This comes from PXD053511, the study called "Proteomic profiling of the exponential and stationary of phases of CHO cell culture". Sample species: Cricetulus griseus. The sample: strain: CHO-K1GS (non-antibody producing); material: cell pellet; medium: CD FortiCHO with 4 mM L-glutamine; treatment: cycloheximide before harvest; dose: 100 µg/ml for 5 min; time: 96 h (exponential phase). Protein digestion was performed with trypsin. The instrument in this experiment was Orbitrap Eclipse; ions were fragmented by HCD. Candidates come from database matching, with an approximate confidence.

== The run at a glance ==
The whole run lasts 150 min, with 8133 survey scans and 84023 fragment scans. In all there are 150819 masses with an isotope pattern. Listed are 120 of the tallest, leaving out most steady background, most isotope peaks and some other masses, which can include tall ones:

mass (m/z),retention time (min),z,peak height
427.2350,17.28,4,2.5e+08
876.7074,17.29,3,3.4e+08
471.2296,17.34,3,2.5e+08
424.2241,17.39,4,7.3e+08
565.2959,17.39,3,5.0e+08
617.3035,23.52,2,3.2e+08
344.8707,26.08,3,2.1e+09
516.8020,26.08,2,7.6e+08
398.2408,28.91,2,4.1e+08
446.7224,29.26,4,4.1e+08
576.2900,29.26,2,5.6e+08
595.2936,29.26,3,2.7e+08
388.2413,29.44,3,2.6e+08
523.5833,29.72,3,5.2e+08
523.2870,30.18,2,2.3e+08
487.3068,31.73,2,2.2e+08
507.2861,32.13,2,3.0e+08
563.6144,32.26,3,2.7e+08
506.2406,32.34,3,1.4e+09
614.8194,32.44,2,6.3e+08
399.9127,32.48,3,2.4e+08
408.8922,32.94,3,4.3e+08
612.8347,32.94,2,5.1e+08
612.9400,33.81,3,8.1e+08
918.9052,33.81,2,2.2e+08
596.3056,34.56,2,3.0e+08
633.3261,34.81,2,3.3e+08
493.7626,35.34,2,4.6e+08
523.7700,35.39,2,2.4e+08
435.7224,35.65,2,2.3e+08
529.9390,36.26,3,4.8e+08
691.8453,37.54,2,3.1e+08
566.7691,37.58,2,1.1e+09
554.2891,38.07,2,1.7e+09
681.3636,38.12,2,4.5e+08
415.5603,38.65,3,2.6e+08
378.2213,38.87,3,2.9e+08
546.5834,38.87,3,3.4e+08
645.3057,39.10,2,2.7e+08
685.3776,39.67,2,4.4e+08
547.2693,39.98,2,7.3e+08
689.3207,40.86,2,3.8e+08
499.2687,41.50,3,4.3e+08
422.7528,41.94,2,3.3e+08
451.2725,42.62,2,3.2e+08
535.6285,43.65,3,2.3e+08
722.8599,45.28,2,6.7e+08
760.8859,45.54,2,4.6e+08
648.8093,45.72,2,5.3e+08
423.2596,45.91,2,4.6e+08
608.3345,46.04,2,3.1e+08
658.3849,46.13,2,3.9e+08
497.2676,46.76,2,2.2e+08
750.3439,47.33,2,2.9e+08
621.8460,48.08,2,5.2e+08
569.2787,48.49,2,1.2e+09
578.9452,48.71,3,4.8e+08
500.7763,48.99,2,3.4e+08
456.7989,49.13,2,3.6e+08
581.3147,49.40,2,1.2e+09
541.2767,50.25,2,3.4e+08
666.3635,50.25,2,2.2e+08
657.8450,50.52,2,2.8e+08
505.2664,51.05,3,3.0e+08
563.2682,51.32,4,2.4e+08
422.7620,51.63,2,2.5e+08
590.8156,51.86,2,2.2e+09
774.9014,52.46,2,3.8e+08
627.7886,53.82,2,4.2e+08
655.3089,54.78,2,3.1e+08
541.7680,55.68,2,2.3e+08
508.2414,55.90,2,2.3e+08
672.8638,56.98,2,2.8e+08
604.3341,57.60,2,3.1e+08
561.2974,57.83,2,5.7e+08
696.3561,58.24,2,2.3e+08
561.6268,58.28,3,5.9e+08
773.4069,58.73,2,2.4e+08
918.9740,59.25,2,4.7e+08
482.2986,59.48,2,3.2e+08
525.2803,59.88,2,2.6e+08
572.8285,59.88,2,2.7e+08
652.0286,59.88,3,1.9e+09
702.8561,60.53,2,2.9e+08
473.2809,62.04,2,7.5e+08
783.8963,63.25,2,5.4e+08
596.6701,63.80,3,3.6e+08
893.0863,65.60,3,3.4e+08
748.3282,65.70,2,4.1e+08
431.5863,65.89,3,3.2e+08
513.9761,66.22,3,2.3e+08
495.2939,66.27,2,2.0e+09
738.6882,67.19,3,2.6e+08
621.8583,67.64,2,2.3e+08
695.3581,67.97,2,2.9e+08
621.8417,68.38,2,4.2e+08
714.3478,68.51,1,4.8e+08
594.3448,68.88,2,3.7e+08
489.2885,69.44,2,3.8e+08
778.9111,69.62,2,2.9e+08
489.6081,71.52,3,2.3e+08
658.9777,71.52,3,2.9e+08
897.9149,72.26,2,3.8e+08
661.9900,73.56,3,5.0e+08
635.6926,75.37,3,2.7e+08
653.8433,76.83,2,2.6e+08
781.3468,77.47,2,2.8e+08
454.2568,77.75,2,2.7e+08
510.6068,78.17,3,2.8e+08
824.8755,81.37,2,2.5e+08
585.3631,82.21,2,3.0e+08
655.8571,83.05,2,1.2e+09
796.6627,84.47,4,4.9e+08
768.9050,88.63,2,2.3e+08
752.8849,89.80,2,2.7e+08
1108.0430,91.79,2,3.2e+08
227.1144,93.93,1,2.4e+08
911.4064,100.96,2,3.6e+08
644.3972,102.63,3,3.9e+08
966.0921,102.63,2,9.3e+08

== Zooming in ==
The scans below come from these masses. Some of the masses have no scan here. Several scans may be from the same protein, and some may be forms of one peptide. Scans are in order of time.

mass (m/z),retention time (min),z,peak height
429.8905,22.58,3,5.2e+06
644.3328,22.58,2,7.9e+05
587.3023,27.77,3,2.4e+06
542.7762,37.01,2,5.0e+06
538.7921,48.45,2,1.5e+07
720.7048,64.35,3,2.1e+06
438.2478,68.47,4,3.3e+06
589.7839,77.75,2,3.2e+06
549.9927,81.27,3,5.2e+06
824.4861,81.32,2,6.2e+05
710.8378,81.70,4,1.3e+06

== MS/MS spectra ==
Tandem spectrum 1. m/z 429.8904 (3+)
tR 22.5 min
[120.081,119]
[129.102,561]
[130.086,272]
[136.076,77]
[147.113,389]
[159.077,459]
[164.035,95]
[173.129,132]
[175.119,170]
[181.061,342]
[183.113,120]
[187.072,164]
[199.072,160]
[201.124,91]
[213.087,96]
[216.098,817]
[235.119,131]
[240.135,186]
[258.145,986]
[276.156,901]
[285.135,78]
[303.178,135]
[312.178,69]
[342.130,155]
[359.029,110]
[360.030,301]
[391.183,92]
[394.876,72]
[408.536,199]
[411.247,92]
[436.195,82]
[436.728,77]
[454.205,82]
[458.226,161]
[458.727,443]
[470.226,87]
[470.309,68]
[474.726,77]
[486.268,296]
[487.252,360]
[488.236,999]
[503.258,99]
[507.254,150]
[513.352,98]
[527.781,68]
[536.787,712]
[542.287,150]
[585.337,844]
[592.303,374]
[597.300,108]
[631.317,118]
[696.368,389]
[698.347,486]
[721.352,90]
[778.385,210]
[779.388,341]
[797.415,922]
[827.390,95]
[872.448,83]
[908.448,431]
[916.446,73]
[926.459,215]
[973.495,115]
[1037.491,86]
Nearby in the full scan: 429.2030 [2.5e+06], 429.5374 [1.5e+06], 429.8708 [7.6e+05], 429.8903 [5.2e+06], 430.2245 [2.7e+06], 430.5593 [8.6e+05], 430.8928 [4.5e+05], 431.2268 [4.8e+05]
Annotation: 147.113: y1, 276.156: y2, 391.183: y3, 488.236: y4, 872.448: y7, 436.728: y7++, 973.495: y8, 487.252: y8++, 536.787: y9++, 216.098: b2, 129.102: y1-H2O, 130.086: y1-NH3, 258.145: y2-H2O, 470.226: y4-H2O, 527.781: y9-H2O++, 592.303: y10-NH3++, 199.072: b2-NH3, 342.130: int. PDE, 470.309: int. VTLR, 486.268: int. TLRD
Top hit: SQVTLRDPDEK
Match probability: 99%
Source protein: NADH-cytochrome b5 reductase (LOC100752211, G3H3L4)

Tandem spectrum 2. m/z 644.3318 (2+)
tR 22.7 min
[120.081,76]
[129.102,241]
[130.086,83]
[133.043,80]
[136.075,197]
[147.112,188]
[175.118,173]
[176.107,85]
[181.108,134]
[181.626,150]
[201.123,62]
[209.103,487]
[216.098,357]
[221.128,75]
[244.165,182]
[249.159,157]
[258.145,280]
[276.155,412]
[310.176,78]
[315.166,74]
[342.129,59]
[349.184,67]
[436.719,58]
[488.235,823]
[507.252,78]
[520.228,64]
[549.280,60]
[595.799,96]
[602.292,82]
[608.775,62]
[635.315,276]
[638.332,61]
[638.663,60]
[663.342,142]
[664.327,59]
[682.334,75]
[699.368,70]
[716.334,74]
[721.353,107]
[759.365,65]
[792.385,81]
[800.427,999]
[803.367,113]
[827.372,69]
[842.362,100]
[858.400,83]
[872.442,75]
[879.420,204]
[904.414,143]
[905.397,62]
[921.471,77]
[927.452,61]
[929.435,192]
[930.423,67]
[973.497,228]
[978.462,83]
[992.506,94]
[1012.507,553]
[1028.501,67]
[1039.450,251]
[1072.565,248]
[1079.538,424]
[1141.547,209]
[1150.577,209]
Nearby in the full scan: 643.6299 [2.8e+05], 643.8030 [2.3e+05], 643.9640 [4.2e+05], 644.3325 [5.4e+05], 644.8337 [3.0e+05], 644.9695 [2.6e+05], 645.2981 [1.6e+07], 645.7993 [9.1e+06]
The same neutral mass as scan 1, in a different charge state and at about the same time. The peaks in common include that scan's b2, y1, y2, y4, y7 and y8.
Annotation: 147.112: y1, 276.155: y2, 488.235: y4, 759.365: y6, 872.442: y7, 973.497: y8, 1072.565: y9, 216.098: b2, 315.166: b3, 800.427: b7, 1012.507: b9, 1141.547: b10, 129.102: y1-H2O, 130.086: y1-NH3, 258.145: y2-H2O, 201.123: int. VT, 342.129: int. PDE
Top hit: SQVTLRDPDEK
Match probability: 99%
Source protein: NADH-cytochrome b5 reductase (LOC100752211, G3H3L4)

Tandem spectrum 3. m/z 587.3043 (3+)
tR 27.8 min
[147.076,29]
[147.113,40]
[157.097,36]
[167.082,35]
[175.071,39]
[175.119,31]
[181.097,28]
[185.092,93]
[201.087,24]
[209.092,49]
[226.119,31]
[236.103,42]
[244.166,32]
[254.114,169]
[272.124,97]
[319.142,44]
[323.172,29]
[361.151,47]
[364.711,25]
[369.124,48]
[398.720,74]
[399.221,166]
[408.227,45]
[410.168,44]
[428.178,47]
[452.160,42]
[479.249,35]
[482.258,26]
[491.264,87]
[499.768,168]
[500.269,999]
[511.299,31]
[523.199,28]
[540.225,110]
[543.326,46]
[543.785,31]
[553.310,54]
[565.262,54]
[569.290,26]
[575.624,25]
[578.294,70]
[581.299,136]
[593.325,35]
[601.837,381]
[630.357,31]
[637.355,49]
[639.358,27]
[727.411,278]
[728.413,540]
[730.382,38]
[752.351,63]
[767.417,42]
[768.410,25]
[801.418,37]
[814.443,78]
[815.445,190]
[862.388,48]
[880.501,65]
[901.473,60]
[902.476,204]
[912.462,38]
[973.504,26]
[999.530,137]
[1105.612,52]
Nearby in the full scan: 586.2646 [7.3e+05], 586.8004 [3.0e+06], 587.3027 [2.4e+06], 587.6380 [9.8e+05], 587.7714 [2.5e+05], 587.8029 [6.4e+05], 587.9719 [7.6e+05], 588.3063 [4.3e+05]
Annotation: 147.113: y1, 511.299: y4, 639.358: y5, 767.417: y6, 880.501: y7, 1105.612: y9, 553.310: y9++, 601.837: y10++, 637.355: y11++, 226.119: b2, 593.325: y10-NH3++, 209.092: b2-NH3, 369.124: b3-NH3, 540.225: b5-H2O, 862.388: b8-H2O, 581.299: precursor-H2O+++, 323.172: int. PPQ
Top hit: QPC[Carbamidomethyl]TAPPQLQQHQVK
Match probability: 99%
Source protein: Cornifin alpha (LOC100760951, A0A8C2LP27)
Probably co-isolated: SSPSSPSPTLGR (2+), giving 175.071: b2, 175.119: y1, 272.124: b3, 543.326: y5, 630.357: y6, 727.411: y7, 814.443: y8, 901.473: y9

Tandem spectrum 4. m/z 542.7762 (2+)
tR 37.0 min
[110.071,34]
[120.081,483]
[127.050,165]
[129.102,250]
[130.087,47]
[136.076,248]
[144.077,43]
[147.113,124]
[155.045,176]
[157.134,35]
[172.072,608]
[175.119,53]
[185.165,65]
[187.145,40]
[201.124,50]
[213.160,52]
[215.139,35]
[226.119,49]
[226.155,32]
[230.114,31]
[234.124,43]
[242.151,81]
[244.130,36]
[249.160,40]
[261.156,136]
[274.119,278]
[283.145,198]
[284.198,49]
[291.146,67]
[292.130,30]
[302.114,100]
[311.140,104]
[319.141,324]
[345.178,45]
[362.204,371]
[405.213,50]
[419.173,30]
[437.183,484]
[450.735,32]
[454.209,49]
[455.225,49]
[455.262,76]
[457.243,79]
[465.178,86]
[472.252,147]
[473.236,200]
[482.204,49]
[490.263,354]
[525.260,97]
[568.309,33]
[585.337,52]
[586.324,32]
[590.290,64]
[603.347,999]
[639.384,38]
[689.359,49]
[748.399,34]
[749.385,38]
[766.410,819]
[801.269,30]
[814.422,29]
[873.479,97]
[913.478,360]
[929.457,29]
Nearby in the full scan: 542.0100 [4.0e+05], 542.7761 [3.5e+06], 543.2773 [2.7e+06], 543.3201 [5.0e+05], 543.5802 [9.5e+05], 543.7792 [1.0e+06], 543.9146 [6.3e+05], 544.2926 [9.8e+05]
Annotation: 147.113: y1, 261.156: y2, 362.204: y3, 490.263: y4, 603.347: y5, 766.410: y6, 913.478: y7, 457.243: y7++, 172.072: b2, 319.141: b3, 482.204: b4, 129.102: y1-H2O, 130.087: y1-NH3, 244.130: y2-NH3, 345.178: y3-NH3, 472.252: y4-H2O, 473.236: y4-NH3, 585.337: y5-H2O, 586.324: y5-NH3, 748.399: y6-H2O, 749.385: y6-NH3, 155.045: b2-NH3, 302.114: b3-NH3, 465.178: b4-NH3, 144.077: a2, 291.146: a3, 454.209: a4, 230.114: int. QT, 242.151: int. IQ, 283.145: int. FY-CO, 311.140: int. FY, 405.213: int. YIQ, 120.081: imm. F, 136.076: imm. Y
Top hit: GNFYIQTNK
Match probability: 99%
Source protein: NADH-cytochrome b5 reductase (LOC100752211, G3H3L4)

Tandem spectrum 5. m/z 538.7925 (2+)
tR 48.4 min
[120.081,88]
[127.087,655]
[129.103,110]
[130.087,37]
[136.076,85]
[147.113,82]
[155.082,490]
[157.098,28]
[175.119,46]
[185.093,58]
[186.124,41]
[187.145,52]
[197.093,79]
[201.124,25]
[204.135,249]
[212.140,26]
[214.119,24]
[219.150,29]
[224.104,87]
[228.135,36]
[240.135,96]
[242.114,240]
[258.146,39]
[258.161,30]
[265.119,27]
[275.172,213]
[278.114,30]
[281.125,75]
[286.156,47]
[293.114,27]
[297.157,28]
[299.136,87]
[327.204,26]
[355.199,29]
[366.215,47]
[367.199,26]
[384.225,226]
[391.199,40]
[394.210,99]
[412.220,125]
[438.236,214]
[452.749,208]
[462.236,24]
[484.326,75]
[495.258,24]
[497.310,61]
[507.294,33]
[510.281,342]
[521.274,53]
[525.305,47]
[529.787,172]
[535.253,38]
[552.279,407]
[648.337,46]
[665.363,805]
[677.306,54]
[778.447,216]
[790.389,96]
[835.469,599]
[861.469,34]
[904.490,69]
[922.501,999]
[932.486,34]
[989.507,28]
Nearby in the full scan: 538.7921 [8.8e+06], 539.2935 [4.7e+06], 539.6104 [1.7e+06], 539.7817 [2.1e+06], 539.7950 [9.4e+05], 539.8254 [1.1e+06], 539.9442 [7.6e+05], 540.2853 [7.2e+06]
Annotation: 147.113: y1, 204.135: y2, 275.172: y3, 438.236: y4, 552.279: y5, 665.363: y6, 778.447: y7, 835.469: y8, 922.501: y9, 510.281: y10++, 155.082: b2, 242.114: b3, 299.136: b4, 412.220: b5, 525.305: b6, 129.103: y1-H2O, 130.087: y1-NH3, 186.124: y2-H2O, 258.146: y3-NH3, 535.253: y5-NH3, 648.337: y6-NH3, 904.490: y9-H2O, 452.749: y9-H2O++, 224.104: b3-H2O, 281.125: b4-H2O, 394.210: b5-H2O, 507.294: b6-H2O, 127.087: a2, 214.119: a3, 384.225: a5, 497.310: a6, 529.787: precursor-H2O++, 157.098: int. PS-CO, 185.093: int. PS, 228.135: int. LN, 278.114: int. NY, 355.199: int. PSGL, 391.199: int. LNY, 462.236: int. LNYA, 136.076: imm. Y
Top hit: GPSGLLNYAGK
Match probability: 99%
Source protein: NADH-cytochrome b5 reductase (LOC100752211, G3H3L4)

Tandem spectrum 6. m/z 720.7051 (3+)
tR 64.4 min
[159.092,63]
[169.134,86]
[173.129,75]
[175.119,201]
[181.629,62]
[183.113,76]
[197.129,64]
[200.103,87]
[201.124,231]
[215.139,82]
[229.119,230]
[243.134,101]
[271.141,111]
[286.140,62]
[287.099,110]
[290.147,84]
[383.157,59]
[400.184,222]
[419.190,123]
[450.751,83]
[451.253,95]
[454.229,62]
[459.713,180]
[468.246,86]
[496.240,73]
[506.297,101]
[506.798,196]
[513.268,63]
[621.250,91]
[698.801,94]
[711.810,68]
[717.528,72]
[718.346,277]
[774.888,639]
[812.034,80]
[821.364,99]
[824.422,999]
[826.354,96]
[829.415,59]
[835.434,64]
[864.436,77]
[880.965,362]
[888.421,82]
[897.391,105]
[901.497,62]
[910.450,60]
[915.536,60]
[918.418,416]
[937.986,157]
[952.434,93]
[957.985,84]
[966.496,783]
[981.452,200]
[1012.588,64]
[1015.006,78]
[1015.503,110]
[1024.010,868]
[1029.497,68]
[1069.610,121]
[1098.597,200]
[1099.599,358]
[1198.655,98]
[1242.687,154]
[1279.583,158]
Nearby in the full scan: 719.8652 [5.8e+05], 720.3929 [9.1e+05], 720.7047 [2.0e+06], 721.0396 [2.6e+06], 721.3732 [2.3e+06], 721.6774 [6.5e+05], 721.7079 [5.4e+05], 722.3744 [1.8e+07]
Annotation: 175.119: y1, 290.147: y2, 419.190: y3, 621.250: y5, 821.364: y7, 918.418: y8, 459.713: y8++, 1279.583: y11, 718.346: y12++, 774.888: y13++, 824.422: y14++, 880.965: y15++, 937.986: y16++, 966.496: y17++, 1024.010: y18++, 229.119: b2, 286.140: b3, 400.184: b4, 513.268: b5, 1242.687: b11, 957.985: y17-NH3++, 1015.006: y18-H2O++, 1015.503: y18-NH3++, 383.157: b4-NH3, 496.240: b5-NH3, 201.124: a2, 169.134: int. PV-CO, 197.129: int. PV, 287.099: int. DGN
Top hit: IDGNLVIRPYTPVTSDEDR
Match probability: 99%
Source protein: NADH-cytochrome b5 reductase (LOC100752211, G3H3L4)

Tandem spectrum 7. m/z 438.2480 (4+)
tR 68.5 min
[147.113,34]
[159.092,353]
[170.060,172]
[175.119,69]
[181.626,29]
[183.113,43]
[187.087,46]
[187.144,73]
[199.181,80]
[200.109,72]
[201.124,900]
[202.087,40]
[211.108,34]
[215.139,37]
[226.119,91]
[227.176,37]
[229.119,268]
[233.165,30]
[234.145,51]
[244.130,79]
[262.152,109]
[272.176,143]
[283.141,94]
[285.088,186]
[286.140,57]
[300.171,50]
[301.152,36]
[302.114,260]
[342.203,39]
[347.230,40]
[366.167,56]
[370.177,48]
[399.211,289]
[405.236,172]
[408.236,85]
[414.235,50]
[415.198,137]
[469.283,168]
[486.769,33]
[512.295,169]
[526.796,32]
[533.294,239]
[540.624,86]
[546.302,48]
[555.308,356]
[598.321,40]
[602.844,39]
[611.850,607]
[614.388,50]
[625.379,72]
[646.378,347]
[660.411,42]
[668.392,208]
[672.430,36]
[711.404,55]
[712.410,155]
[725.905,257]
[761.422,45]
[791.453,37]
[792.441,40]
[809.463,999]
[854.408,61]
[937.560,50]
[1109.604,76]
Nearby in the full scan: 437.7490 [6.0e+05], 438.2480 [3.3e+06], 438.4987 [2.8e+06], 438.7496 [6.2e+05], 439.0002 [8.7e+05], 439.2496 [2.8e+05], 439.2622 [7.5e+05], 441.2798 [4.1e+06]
Annotation: 175.119: y1, 262.152: y2, 399.211: y3, 200.109: y3++, 512.295: y4, 625.379: y5, 712.410: y6, 809.463: y7, 405.236: y7++, 937.560: y8, 469.283: y8++, 526.796: y9++, 1109.604: y10, 555.308: y10++, 611.850: y11++, 408.236: y11+++, 668.392: y12++, 725.905: y13++, 546.302: y14+++, 300.171: b2, 415.198: b3, 791.453: y7-H2O, 792.441: y7-NH3, 602.844: y11-H2O++, 272.176: a2, 183.113: int. SL-H2O, 199.181: int. IL-CO, 201.124: int. SL, 227.176: int. IL, 229.119: int. DI, 244.130: int. DK, 286.140: int. LGD, 301.152: int. GDK, 302.114: int. WD, 342.203: int. DIL, 414.235: int. LGDK, 159.092: imm. W
Top hit: IWDILGDKPSLIHSR
Match probability: 99%
Source protein: Periodic tryptophan protein 1 homolog (Pwp1, A0A061IJD6)

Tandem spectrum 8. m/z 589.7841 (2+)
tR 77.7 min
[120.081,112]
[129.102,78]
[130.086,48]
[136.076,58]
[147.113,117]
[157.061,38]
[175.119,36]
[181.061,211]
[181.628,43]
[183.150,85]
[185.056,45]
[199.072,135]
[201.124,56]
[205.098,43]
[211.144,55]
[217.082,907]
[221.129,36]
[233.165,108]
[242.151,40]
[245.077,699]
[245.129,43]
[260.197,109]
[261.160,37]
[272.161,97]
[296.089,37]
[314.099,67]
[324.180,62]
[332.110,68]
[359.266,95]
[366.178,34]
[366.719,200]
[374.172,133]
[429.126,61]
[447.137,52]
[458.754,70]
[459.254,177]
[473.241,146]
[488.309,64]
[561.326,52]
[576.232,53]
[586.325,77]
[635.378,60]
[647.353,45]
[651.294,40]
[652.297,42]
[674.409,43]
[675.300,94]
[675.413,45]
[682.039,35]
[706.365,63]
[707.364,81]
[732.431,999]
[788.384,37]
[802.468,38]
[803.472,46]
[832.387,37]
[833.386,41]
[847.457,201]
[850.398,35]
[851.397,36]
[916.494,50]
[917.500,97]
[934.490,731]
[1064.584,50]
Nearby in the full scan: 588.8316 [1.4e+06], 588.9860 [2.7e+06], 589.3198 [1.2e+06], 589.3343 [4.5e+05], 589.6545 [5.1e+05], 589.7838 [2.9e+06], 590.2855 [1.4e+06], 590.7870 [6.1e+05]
Annotation: no ion series assigned
Top hit: unassigned
A peptide near this m/z would explain some peaks: DLHPGMPTIQITALEK (3+), giving 147.113: y1, 366.178: b3, 561.326: y5, 651.294: b6, 674.409: y6, 802.468: y7

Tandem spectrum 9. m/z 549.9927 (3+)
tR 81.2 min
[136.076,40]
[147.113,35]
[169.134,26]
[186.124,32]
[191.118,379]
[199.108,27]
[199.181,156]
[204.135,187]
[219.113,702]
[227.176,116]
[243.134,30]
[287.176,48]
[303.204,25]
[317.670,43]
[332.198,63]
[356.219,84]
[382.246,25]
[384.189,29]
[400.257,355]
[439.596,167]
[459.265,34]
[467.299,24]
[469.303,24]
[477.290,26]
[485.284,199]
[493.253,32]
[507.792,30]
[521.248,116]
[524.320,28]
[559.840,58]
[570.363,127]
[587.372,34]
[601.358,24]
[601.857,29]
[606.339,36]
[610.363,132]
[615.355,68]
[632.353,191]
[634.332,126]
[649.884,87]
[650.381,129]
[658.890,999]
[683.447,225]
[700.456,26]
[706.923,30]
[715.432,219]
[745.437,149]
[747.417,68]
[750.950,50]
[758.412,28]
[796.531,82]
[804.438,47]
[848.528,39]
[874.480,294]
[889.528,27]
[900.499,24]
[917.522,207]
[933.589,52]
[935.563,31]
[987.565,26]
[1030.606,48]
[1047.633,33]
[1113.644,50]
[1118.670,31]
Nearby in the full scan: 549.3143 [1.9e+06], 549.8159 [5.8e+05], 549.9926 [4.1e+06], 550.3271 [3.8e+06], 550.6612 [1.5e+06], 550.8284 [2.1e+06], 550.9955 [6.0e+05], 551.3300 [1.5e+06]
Annotation: 147.113: y1, 204.135: y2, 303.204: y3, 400.257: y4, 570.363: y6, 683.447: y7, 796.531: y8, 933.589: y9, 467.299: y9++, 1047.633: y10, 524.320: y10++, 1118.670: y11, 559.840: y11++, 610.363: y12++, 658.890: y13++, 439.596: y13+++, 715.432: y14++, 477.290: y14+++, 750.950: y15++, 219.113: b2, 332.198: b3, 186.124: y2-H2O, 382.246: y4-H2O, 1030.606: y10-NH3, 601.358: y12-H2O++, 649.884: y13-H2O++, 650.381: y13-NH3++, 706.923: y14-NH3++, 191.118: a2, 199.108: int. PT, 384.189: int. PTAN, 521.248: int. PTANH, 634.332: int. PTANHI, 601.857: y12-H2O++ iso1
Top hit: FALPTANHILGLPVGK
Match probability: 99%
Source protein: NADH-cytochrome b5 reductase (LOC100752211, G3H3L4)
Probably co-isolated: LLELFPVNR (2+), giving 227.176: b2, 356.219: b3, 469.303: b4, 485.284: y4, 632.353: y5, 745.437: y6, 874.480: y7, 987.565: y8

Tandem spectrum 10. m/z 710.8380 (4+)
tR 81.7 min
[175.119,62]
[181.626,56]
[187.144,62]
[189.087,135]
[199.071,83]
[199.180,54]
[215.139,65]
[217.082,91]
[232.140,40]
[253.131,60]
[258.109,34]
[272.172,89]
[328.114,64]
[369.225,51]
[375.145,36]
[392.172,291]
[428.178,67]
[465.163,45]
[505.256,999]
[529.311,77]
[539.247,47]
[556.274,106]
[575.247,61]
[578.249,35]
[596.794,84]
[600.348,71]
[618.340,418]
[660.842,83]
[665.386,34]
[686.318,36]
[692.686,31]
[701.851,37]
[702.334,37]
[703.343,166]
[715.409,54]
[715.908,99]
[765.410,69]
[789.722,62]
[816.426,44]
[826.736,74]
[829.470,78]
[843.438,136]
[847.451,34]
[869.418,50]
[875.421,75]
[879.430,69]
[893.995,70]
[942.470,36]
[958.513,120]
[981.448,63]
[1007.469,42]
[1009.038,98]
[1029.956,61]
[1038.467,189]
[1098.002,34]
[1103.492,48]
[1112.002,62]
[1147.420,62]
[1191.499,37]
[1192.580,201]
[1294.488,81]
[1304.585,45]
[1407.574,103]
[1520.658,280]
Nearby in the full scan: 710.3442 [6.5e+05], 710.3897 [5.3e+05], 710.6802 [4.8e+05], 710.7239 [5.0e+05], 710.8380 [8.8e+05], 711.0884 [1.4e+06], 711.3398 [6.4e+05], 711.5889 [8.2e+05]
Annotation: 175.119: y1, 232.140: y2, 392.172: y3, 505.256: y4, 253.131: y4++, 618.340: y5, 765.410: y6, 1192.580: y10, 596.794: y10++, 660.842: y11++, 789.722: y19+++, 875.421: y21+++, 217.082: b2, 1147.420: b9, 1294.488: b10, 1407.574: b11, 1520.658: b12, 981.448: b16++, 1038.467: b17++, 1112.002: b18++, 375.145: y3-NH3, 199.071: b2-H2O, 328.114: b3-H2O, 1029.956: b17-NH3++, 1103.492: b18-NH3++, 189.087: a2, 258.109: int. EQ, 428.178: int. PTDN, 575.247: int. PTDNF
Top hit: DTEQYEHEDFLIKPTDNFIIC[Carbamidomethyl]GR
Match probability: 99%
Source protein: Periodic tryptophan protein 1 homolog (Pwp1, A0A061IJD6)

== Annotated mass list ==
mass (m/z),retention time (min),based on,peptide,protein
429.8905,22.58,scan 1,SQVTLRDPDEK,NADH-cytochrome b5 reductase (G3H3L4)
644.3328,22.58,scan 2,SQVTLRDPDEK,NADH-cytochrome b5 reductase (G3H3L4)
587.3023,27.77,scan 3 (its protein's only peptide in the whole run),QPC[Carbamidomethyl]TAPPQLQQHQVK,Cornifin alpha (A0A8C2LP27) (rests on one peptide)
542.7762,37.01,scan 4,GNFYIQTNK,NADH-cytochrome b5 reductase (G3H3L4)
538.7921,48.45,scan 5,GPSGLLNYAGK,NADH-cytochrome b5 reductase (G3H3L4)
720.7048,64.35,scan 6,IDGNLVIRPYTPVTSDEDR,NADH-cytochrome b5 reductase (G3H3L4)
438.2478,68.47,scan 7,IWDILGDKPSLIHSR,Pwp1
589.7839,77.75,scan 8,unknown,-
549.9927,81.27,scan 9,FALPTANHILGLPVGK,NADH-cytochrome b5 reductase (G3H3L4)
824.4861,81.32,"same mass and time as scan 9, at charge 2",FALPTANHILGLPVGK,NADH-cytochrome b5 reductase (G3H3L4)
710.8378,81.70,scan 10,DTEQYEHEDFLIKPTDNFIIC[Carbamidomethyl]GR,Pwp1

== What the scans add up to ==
- Scans 1, 2, 4, 5, 6 and 9: 5 peptides of NADH-cytochrome b5 reductase (LOC100752211, G3H3L4). These scans cover residues 36-46, 66-81, 89-107 and 148-167 of its 305 residues.
- Scans 7 and 10: 2 peptides of Periodic tryptophan protein 1 homolog (Pwp1, A0A061IJD6). These scans cover residues 133-155 and 411-425 of its 500 residues.